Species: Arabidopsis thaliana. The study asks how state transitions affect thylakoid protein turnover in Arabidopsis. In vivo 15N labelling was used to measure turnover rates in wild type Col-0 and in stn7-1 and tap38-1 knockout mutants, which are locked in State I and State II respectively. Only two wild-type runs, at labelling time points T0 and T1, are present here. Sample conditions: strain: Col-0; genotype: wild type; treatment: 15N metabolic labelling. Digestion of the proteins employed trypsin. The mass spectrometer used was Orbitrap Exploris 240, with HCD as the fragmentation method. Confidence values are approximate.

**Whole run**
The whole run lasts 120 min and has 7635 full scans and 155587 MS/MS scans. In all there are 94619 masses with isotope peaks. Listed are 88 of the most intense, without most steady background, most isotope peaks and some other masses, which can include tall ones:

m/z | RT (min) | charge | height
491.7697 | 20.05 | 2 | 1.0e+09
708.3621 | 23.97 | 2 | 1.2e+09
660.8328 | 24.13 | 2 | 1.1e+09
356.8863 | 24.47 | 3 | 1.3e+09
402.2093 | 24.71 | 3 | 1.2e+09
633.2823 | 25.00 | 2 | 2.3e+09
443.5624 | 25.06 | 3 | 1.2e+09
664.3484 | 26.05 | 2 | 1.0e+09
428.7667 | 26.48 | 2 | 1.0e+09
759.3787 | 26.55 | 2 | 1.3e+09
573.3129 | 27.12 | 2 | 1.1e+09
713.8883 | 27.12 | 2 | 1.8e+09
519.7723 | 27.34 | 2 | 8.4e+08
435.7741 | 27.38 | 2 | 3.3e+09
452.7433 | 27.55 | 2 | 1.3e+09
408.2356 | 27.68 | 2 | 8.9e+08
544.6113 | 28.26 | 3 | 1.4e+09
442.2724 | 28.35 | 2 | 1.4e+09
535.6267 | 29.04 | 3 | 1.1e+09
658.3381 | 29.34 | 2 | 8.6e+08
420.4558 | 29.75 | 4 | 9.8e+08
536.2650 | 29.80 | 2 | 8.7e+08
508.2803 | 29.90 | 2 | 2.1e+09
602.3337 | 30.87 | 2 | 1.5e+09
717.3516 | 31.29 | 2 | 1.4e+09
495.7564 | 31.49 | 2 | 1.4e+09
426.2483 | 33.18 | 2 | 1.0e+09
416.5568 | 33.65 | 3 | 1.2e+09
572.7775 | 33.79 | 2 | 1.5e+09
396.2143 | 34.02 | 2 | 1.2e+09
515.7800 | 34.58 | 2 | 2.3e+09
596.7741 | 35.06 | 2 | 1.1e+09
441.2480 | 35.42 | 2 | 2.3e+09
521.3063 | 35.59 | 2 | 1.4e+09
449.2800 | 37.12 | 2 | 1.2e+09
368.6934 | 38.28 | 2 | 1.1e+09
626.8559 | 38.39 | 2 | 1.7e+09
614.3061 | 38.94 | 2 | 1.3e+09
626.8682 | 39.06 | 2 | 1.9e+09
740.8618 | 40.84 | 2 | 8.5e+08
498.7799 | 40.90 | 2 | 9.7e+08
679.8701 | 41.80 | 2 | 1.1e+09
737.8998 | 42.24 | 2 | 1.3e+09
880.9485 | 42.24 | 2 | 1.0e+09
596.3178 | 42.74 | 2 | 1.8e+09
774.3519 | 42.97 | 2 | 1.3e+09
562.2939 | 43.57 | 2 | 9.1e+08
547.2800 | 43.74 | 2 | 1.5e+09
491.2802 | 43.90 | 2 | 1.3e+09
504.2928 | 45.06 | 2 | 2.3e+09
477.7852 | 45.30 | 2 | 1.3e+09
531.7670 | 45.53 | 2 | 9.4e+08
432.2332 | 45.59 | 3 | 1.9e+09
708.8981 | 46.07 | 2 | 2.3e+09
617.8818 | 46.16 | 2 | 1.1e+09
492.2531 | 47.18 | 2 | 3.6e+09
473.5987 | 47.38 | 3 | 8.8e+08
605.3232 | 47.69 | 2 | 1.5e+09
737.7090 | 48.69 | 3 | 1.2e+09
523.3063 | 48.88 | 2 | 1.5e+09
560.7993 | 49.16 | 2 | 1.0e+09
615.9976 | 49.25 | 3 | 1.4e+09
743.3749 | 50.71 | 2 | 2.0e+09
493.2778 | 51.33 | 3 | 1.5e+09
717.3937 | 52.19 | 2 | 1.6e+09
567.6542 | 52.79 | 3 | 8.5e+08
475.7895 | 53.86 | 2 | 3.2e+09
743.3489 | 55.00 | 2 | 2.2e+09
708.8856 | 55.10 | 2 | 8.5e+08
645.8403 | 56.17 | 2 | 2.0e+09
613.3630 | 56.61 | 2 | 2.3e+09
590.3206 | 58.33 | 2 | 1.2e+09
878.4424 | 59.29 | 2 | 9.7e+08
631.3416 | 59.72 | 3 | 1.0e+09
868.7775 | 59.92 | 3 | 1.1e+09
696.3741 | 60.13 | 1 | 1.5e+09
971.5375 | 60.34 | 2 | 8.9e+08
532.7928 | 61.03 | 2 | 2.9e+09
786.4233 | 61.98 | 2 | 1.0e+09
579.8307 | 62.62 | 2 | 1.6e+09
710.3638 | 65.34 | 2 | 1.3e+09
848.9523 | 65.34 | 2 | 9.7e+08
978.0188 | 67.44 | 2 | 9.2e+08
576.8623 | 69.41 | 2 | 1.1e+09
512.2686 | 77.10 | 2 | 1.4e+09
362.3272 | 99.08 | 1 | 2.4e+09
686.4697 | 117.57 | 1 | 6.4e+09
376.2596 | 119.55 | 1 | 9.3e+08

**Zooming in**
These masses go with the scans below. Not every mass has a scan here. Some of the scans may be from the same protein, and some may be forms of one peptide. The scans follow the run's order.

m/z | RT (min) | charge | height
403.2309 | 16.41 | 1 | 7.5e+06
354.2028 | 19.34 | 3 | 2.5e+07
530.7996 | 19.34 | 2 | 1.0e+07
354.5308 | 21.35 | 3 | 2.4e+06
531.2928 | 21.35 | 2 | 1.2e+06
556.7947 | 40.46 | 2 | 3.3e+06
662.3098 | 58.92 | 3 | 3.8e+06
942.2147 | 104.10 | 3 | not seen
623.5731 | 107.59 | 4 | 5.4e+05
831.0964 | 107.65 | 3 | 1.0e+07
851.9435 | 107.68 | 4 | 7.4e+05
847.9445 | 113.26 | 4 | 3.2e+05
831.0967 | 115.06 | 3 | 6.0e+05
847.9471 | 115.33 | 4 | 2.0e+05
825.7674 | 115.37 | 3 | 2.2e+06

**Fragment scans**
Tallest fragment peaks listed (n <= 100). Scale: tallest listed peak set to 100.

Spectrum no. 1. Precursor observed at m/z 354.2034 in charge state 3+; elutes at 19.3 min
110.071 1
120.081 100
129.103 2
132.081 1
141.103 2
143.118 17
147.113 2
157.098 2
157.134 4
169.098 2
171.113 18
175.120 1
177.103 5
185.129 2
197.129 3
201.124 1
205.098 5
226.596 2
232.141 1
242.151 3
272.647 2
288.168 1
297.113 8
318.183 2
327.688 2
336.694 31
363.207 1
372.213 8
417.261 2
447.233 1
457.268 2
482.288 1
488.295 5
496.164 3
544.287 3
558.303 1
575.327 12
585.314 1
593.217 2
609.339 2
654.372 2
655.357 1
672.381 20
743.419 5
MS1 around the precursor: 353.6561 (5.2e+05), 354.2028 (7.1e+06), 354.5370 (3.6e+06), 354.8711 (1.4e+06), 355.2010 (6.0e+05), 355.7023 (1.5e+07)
Interpretation: FGLAPSANRK
Estimated probability: 99%
From: Photosystem I reaction center subunit psaK, chloroplastic (PSAK, Q9SUI5)
Ions assigned:
Imm-F: 120.08
y1-H2O: 129.10
int. AP-CO: 141.10
int. GL-CO: 143.12
y1: 147.11
int. LA-CO: 157.13
int. AP: 169.10
int. GL: 171.11
a2: 177.10
int. LA: 185.13
b2: 205.10
int. GLA: 242.15
y5++: 288.17
b3: 318.18
y6-H2O++: 327.69
y6++: 336.69
y7-H2O++: 363.21
y7++: 372.21
y3: 417.26
y9++: 457.27
y4: 488.30
y5-NH3: 558.30
y5: 575.33
y6-H2O: 654.37
y6-NH3: 655.36
y6: 672.38
y7: 743.42

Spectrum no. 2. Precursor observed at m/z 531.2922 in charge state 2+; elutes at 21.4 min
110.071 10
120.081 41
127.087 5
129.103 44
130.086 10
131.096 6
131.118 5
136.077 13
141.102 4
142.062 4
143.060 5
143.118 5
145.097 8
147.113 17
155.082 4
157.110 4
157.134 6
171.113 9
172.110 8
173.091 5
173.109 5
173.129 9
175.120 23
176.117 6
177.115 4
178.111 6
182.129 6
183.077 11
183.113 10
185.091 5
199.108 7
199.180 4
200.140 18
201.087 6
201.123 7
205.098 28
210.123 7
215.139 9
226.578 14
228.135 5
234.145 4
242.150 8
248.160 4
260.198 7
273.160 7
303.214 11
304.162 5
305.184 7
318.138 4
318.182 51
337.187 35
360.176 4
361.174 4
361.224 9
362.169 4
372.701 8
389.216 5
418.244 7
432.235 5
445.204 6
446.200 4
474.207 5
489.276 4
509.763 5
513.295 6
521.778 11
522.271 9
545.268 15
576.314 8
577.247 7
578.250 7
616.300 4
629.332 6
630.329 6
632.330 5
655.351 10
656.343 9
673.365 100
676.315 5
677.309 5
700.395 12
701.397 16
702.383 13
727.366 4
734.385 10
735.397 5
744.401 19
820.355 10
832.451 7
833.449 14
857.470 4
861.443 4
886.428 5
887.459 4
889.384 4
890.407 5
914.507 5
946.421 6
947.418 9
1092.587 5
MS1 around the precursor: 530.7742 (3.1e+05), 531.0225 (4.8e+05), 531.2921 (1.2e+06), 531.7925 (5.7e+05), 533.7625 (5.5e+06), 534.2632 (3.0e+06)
Against scan 1, the neutral mass is about 0.98 Da heavier. Recurring here: that scan's b2, b3 and y1. Shifted by that mass, divided by the ion's charge: that scan's y3 to 418.24, y4 to 489.28, y5 to 576.31, y6 to 673.37, y6++ to 337.19.
Interpretation: FGLAPSAN[Deamidated]RK
Estimated probability: 98%
From: Photosystem I reaction center subunit psaK, chloroplastic (PSAK, Q9SUI5)
Ions assigned:
Imm-F: 120.08
y1-H2O: 129.10
y1-NH3: 130.09
y1: 147.11
b2: 205.10
int. GLA: 242.15
y2: 303.21
b3: 318.18
y6++: 337.19
a4: 361.22
y7++: 372.70
b4: 389.22
y3: 418.24
y4: 489.28
y5: 576.31
y6-H2O: 655.35
y6-NH3: 656.34
y6: 673.37
y7-NH3: 727.37
y7: 744.40
y8: 857.47
y9: 914.51

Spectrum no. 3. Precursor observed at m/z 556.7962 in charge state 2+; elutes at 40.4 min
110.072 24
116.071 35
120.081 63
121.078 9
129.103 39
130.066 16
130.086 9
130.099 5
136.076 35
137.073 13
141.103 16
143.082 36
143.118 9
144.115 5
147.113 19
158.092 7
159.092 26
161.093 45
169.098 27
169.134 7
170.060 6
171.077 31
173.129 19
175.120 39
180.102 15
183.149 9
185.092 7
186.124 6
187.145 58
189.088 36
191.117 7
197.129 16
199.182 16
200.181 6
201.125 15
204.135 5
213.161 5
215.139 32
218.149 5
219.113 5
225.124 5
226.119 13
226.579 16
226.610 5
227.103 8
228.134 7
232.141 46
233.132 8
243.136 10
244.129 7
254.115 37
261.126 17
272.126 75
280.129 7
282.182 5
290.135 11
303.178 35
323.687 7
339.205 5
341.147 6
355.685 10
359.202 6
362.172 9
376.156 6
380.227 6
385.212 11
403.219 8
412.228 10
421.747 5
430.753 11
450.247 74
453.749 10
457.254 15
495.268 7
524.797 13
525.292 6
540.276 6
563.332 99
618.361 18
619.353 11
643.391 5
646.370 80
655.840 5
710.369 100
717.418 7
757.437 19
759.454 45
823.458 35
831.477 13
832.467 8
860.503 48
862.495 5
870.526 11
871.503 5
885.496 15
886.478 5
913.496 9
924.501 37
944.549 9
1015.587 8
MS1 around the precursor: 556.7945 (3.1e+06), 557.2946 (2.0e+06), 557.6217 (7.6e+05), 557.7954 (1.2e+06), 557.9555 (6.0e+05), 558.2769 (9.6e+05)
Interpretation: STTLM[Oxidation]LFAGR
Estimated probability: 99%
From: Photosystem I reaction center subunit psaK, chloroplastic (PSAK, Q9SUI5)
Ions assigned:
Imm-F: 120.08
y1-NH3: 158.09
a2: 161.09
b2-H2O: 171.08
y1: 175.12
int. TL-CO: 187.15
b2: 189.09
int. FA-CO: 191.12
int. TL-H2O: 197.13
int. TL: 215.14
int. FA: 219.11
y2: 232.14
int. LM[Oxidation]-CO: 233.13
int. LM[Oxidation]: 261.13
b3-H2O: 272.13
b3: 290.14
y3: 303.18
y6-CH4SO++: 323.69
y6++: 355.69
y7-CH4SO++: 380.23
b4-H2O: 385.21
b4: 403.22
y7++: 412.23
y4: 450.25
y8-H2O++: 453.75
precursor-CH4SO++: 524.80
y5: 563.33
y6-CH4SO: 646.37
y6: 710.37
y7-CH4SO: 759.45
y7: 823.46
y8-CH4SO: 860.50
y8: 924.50

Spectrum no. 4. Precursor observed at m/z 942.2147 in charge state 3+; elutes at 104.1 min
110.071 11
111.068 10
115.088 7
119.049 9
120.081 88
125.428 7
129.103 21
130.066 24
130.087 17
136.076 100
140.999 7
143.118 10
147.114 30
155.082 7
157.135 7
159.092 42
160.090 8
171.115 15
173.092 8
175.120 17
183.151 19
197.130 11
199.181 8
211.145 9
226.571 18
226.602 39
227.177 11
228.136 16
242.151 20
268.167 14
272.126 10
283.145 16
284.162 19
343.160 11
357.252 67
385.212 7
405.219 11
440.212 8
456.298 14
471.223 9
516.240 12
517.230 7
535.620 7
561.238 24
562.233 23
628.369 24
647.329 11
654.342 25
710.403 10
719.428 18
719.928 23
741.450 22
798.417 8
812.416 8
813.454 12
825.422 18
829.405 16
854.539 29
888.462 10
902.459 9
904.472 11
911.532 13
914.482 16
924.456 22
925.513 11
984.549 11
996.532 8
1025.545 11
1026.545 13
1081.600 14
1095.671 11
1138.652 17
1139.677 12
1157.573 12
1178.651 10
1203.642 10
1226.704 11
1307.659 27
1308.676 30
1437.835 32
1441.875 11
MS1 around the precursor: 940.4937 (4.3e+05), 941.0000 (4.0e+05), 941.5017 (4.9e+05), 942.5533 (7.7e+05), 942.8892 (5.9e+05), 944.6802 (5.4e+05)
Interpretation: STLVNLLLQLYEPTSGQILLDGVPLK
Estimated probability: 90%
From: ABC transporter B family member 26, chloroplastic (ABCB26, Q8RY46)
Ions assigned:
y1-H2O: 129.10
y1-NH3: 130.09
Imm-Y: 136.08
y1: 147.11
int. DGV: 272.13
b3-H2O: 284.16
int. PTSG: 343.16
y3: 357.25
int. LDGV: 385.21
int. PTSGQ: 471.22
b6: 628.37
y14++: 719.43
y14++ M+1: 719.93
b7: 741.45
b8: 854.54
y14: 1437.84

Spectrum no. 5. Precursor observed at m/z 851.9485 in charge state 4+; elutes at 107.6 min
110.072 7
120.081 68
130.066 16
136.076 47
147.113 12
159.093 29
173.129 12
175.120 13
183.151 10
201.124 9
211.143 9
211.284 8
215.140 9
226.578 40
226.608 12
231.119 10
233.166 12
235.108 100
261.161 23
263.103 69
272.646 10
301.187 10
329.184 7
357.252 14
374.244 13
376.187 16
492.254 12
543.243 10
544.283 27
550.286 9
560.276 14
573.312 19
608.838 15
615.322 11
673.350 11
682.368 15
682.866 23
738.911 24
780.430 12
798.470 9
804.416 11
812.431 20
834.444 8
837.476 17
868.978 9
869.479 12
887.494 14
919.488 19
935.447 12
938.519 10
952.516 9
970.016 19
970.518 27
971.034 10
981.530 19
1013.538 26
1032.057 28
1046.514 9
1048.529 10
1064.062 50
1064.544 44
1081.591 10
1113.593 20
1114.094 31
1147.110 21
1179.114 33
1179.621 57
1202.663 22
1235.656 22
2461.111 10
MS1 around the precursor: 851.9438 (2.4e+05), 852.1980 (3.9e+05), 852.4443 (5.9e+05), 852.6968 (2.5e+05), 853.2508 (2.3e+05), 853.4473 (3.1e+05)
Interpretation: DFIGSSTNLIMVTSTTLM[Oxidation]LFAGRFGLAPSANR
Estimated probability: 99%
From: Photosystem I reaction center subunit psaK, chloroplastic (PSAK, Q9SUI5)
Ions assigned:
Imm-F: 120.08
int. VT-CO: 173.13
y1: 175.12
int. VT: 201.12
int. TL: 215.14
int. MV: 231.12
int. FI-CO: 233.17
a2: 235.11
int. FI: 261.16
b2: 263.10
y5++: 272.65
int. TNL: 329.18
b3: 376.19
y5: 544.28
y11++: 573.31
y12++: 608.84
y6: 615.32
y13-H2O++: 673.35
y13++: 682.37
y13++ M+1: 682.87
y14++: 738.91
y15-CH4SO++: 780.43
y15++: 812.43
y16++: 868.98
y16++ M+1: 869.48
y17-CH4SO++: 887.49
y17++: 919.49
b9: 935.45
y18++: 970.02
y18++ M+1: 970.52
y19-CH4SO++: 981.53
y19++: 1013.54
y20-CH4SO++: 1032.06
b10: 1048.53
y20++: 1064.06
y21-CH4SO++: 1081.59
y21++: 1113.59
y21++ M+1: 1114.09
y22-CH4SO++: 1147.11
y22++: 1179.11
y22++ M+1: 1179.62
y23++: 1235.66

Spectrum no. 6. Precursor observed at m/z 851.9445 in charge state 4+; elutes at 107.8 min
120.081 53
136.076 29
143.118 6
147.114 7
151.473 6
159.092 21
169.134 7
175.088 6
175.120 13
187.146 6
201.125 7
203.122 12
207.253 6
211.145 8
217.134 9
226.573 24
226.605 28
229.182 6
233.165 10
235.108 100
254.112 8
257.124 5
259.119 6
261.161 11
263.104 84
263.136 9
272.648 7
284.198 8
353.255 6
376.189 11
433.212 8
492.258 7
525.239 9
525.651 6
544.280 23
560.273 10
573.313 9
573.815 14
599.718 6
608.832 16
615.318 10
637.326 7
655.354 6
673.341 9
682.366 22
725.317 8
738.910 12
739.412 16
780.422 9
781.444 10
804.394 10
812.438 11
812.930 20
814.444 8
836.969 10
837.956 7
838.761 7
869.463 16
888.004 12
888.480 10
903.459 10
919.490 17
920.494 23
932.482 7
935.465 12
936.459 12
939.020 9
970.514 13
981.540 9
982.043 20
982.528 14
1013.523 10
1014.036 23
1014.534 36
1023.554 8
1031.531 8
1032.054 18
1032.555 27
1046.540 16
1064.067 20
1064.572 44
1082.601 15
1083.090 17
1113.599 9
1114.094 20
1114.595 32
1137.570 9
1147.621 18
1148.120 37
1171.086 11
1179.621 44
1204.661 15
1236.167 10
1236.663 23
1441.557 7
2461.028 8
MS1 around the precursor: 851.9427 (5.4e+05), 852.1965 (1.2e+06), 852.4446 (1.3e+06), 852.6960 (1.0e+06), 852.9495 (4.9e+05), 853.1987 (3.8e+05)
The same precursor as scan 5 and at about the same time. Shared peaks include that scan's y12++, y13++, y14++, y15++, y17++, y19++, y20++ and y21++.
Interpretation: DFIGSSTNLIMVTSTTLM[Oxidation]LFAGRFGLAPSANR
Estimated probability: 99%
From: Photosystem I reaction center subunit psaK, chloroplastic (PSAK, Q9SUI5)
Ions assigned:
Imm-F: 120.08
y1: 175.12
a2: 235.11
b2: 263.10
y5++: 272.65
b3: 376.19
b4: 433.21
y5: 544.28
y11++: 573.31
y12++: 608.83
y6: 615.32
y13++: 682.37
y14++: 738.91
y14++ M+1: 739.41
y15++: 812.44
y17++: 919.49
y9: 932.48
b9: 935.47
y19-CH4SO++: 981.54
y19-CH4SO++ M+1: 982.04
y19++: 1013.52
y20-CH4SO++: 1032.05
y20-CH4SO++ M+1: 1032.56
y20++: 1064.07
y20++ M+1: 1064.57
y21++: 1113.60
y21++ M+1: 1114.09
y21++ M+2: 1114.60

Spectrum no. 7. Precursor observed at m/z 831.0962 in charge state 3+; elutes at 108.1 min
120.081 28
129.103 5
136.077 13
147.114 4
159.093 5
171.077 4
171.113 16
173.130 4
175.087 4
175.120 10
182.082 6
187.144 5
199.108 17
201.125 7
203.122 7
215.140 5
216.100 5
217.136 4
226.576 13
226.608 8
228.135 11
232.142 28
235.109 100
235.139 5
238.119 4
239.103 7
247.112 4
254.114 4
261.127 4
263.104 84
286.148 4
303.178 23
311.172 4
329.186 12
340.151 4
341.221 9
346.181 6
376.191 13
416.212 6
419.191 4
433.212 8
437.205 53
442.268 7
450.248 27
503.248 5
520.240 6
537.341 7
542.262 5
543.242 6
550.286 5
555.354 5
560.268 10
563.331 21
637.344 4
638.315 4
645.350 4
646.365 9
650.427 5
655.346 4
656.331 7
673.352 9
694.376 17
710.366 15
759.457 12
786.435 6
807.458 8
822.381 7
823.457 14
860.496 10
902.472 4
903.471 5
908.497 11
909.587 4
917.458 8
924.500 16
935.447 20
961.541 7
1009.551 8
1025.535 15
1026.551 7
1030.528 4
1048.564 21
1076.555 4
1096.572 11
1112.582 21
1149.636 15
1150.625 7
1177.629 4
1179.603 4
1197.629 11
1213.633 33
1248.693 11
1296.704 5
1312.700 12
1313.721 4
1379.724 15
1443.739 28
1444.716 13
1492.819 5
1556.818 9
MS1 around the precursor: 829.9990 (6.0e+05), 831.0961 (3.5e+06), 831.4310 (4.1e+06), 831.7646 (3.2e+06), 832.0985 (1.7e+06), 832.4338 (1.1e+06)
Compared with scan 6, the neutral mass is about 913.48 Da lighter. The two peak together, so the shorter may have broken off the longer in the ion source. The peaks in common include that scan's b2, b3, b4, b9 and y1.
Interpretation: DFIGSSTNLIMVTSTTLM[Oxidation]LFAGR
Estimated probability: 99%
From: Photosystem I reaction center subunit psaK, chloroplastic (PSAK, Q9SUI5)
Ions assigned:
Imm-F: 120.08
int. IG: 171.11
int. VT-CO: 173.13
y1: 175.12
int. TL-CO: 187.14
int. VT: 201.13
int. TL: 215.14
int. TN: 216.10
int. NL: 228.14
y2: 232.14
a2: 235.11
int. LM[Oxidation]: 261.13
b2: 263.10
y3-NH3: 286.15
y3: 303.18
int. TNL-H2O: 311.17
int. TNL: 329.19
int. NLI: 341.22
b3: 376.19
b4: 433.21
int. TNLI: 442.27
y4: 450.25
b5: 520.24
y5: 563.33
y6-CH4SO: 646.37
y6: 710.37
y7-CH4SO: 759.46
y7: 823.46
y8: 924.50
b9: 935.45
y9: 1025.54
b10-H2O: 1030.53
y10: 1112.58
y11-CH4SO: 1149.64
y22-H2O++: 1179.60
y11: 1213.63
y12-CH4SO: 1248.69
y12: 1312.70
y13: 1443.74
y14-CH4SO: 1492.82
y14: 1556.82

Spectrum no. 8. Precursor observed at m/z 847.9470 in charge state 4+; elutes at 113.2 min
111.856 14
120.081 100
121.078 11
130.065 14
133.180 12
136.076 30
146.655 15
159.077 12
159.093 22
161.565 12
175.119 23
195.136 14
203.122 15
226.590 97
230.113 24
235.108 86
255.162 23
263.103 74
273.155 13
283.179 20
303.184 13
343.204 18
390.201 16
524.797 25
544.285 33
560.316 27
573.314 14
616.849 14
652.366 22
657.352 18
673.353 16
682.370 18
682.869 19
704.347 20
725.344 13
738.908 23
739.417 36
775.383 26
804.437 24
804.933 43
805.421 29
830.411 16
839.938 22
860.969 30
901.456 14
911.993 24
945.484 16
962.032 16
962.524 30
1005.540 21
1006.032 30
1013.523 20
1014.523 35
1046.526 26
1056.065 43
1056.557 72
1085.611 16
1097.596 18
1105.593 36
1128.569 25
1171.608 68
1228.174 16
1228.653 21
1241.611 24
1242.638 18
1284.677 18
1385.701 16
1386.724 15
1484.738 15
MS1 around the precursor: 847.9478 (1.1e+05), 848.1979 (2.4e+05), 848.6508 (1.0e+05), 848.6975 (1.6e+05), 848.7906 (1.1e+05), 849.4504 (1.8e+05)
Relative to scan 6, the neutral mass is about 15.99 Da lighter. Recurring here: that scan's b2, y1, y5, y11++, y13++ and y14++. Shifted by that mass, divided by the ion's charge: that scan's y15++ to 804.44, y19++ to 1005.54, y20++ to 1056.07, y21++ to 1105.59.
Interpretation: DFIGSSTNLIMVTSTTLMLFAGRFGLAPSANR
Estimated probability: 90%
From: Photosystem I reaction center subunit psaK, chloroplastic (PSAK, Q9SUI5)
Ions assigned:
Imm-F: 120.08
y1: 175.12
a2: 235.11
b2: 263.10
y5: 544.29
y11++: 573.31
y13-H2O++: 673.35
y13++: 682.37
y13++ M+1: 682.87
y14++: 738.91
y15++: 804.44
y15++ M+1: 804.93
y16++: 860.97
y18++: 962.03
y19++: 1005.54
y20++: 1056.07
y21++: 1105.59

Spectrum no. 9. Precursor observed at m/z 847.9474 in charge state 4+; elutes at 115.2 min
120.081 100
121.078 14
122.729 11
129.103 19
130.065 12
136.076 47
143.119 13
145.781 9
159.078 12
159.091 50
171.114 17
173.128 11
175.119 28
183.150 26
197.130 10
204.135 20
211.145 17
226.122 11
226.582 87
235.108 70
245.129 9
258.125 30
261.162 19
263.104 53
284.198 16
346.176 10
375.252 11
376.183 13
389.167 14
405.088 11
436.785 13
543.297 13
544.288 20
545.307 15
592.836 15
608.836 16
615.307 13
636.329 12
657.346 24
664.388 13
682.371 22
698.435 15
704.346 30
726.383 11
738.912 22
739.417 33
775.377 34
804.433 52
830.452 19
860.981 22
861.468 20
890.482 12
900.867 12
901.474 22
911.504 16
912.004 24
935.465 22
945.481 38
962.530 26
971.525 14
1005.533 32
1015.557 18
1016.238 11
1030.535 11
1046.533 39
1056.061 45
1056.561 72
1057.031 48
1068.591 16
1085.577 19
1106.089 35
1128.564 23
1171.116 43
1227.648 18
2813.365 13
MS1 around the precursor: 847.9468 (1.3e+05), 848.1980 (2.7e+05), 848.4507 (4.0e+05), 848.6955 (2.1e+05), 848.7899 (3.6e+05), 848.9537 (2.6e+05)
The same precursor as scan 8, but 2 min later. Recurring here: that scan's y1, y5, y13++, y14++, y15++, y16++, y19++ and y20++.
Interpretation: DFIGSSTNLIMVTSTTLMLFAGRFGLAPSANR
Estimated probability: 90%
From: Photosystem I reaction center subunit psaK, chloroplastic (PSAK, Q9SUI5)
Ions assigned:
Imm-F: 120.08
y1: 175.12
a2: 235.11
b2: 263.10
b3: 376.18
y5: 544.29
y12++: 608.84
y13++: 682.37
y14++: 738.91
y14++ M+1: 739.42
y15++: 804.43
y16++: 860.98
y17++: 911.50
y17++ M+1: 912.00
b9: 935.47
y19++: 1005.53
b10-H2O: 1030.54
y20++: 1056.06
y20++ M+1: 1056.56
y22++: 1171.12
y23++: 1227.65

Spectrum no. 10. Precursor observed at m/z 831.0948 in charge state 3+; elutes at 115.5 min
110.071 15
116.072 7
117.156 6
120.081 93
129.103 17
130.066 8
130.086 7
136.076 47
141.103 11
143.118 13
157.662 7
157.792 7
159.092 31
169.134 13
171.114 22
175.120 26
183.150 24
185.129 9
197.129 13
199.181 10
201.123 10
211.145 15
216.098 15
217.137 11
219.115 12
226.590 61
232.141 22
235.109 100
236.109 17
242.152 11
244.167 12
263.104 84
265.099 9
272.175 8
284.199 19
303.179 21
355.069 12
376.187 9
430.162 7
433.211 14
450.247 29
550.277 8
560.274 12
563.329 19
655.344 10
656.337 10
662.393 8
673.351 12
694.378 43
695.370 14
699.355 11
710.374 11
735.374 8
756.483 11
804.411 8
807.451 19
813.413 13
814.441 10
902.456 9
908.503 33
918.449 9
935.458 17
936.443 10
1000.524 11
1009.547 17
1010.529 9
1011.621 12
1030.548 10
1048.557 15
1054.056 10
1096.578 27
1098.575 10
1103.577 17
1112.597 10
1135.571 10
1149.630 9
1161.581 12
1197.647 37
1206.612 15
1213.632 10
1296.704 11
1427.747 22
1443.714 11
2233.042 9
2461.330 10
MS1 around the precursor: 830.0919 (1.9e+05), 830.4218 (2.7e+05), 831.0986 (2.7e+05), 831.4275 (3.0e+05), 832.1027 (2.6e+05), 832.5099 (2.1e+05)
Same precursor as scan 7, but 7 min later. A modification may sit on another residue here, which would move the fragments between the two sites. Recurring here: scan 7's b4, b9, y1, y2, y3, y4, y5 and y13.
Interpretation: DFIGSSTNLIM[Oxidation]VTSTTLMLFAGR
Estimated probability: 99%
From: Photosystem I reaction center subunit psaK, chloroplastic (PSAK, Q9SUI5)
Ions assigned:
Imm-F: 120.08
int. IG-CO: 143.12
int. IG: 171.11
y1: 175.12
int. VT: 201.12
int. TN: 216.10
int. FA: 219.12
y2: 232.14
a2: 235.11
b2: 263.10
y3: 303.18
b3: 376.19
b4: 433.21
y4: 450.25
y5: 563.33
y6: 694.38
y7: 807.45
y8: 908.50
b9: 935.46
y9: 1009.55
y10: 1096.58
y11: 1197.65
y12: 1296.70
y13: 1443.71

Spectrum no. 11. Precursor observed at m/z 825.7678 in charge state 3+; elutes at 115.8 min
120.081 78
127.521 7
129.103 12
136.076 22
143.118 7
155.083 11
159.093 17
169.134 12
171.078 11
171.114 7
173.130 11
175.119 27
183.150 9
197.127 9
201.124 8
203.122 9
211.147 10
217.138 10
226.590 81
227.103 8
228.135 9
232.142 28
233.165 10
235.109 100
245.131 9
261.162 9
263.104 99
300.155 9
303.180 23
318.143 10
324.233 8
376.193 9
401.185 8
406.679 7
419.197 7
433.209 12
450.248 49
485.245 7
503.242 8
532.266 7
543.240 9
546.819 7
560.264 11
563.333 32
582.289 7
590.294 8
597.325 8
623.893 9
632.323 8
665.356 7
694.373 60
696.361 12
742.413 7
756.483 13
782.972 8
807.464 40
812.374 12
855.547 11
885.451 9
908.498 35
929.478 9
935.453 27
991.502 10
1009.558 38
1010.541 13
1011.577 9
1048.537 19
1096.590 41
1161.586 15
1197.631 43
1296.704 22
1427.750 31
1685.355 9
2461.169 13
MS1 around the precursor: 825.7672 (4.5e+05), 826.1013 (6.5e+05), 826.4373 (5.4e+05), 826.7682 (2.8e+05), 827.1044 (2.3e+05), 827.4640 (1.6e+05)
Relative to scan 10, this peptide measures about 15.98 Da lighter. Shared peaks include that scan's y5, y6, y7, y8, y9, y10, y11 and y12. Moved by the same mass: scan 10's y13 to 1427.75.
Interpretation: DFIGSSTNLIMVTSTTLMLFAGR
Estimated probability: 99%
From: Photosystem I reaction center subunit psaK, chloroplastic (PSAK, Q9SUI5)
Ions assigned:
Imm-F: 120.08
int. IG-CO: 143.12
int. IG: 171.11
int. VT-CO: 173.13
y1: 175.12
int. VT: 201.12
int. IM-CO: 217.14
int. NL: 228.14
y2: 232.14
int. FI-CO: 233.17
a2: 235.11
int. IM: 245.13
int. FI: 261.16
b2: 263.10
y3: 303.18
b3: 376.19
int. MVTS: 419.20
b4: 433.21
y4: 450.25
y5: 563.33
y6: 694.37
y7: 807.46
y8: 908.50
b9: 935.45
y9: 1009.56
b10: 1048.54
y10: 1096.59
y11: 1197.63
y12: 1296.70
y13: 1427.75

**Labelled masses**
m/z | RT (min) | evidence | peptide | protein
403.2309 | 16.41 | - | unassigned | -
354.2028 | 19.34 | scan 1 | FGLAPSANRK | PSAK
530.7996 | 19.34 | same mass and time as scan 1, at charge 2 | FGLAPSANRK | PSAK
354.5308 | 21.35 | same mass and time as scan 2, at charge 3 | FGLAPSAN[Deamidated]RK | PSAK
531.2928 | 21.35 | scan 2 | FGLAPSAN[Deamidated]RK | PSAK
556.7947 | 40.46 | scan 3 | STTLM[Oxidation]LFAGR | PSAK
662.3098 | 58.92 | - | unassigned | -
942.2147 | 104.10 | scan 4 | STLVNLLLQLYEPTSGQILLDGVPLK | ABCB26
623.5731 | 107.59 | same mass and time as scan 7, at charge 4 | DFIGSSTNLIMVTSTTLM[Oxidation]LFAGR | PSAK
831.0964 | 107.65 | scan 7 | DFIGSSTNLIMVTSTTLM[Oxidation]LFAGR | PSAK
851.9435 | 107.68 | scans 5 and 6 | DFIGSSTNLIMVTSTTLM[Oxidation]LFAGRFGLAPSANR | PSAK
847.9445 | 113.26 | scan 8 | DFIGSSTNLIMVTSTTLMLFAGRFGLAPSANR | PSAK
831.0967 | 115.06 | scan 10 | DFIGSSTNLIM[Oxidation]VTSTTLMLFAGR | PSAK
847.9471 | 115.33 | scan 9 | DFIGSSTNLIMVTSTTLMLFAGRFGLAPSANR | PSAK
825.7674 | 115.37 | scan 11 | DFIGSSTNLIMVTSTTLMLFAGR | PSAK

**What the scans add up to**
- Scans 1, 2, 3, 5, 6, 7, 8, 9, 10 and 11: 4 peptides of Photosystem I reaction center subunit psaK, chloroplastic (PSAK, Q9SUI5). These scans cover residues 47-79 of its 130 residues.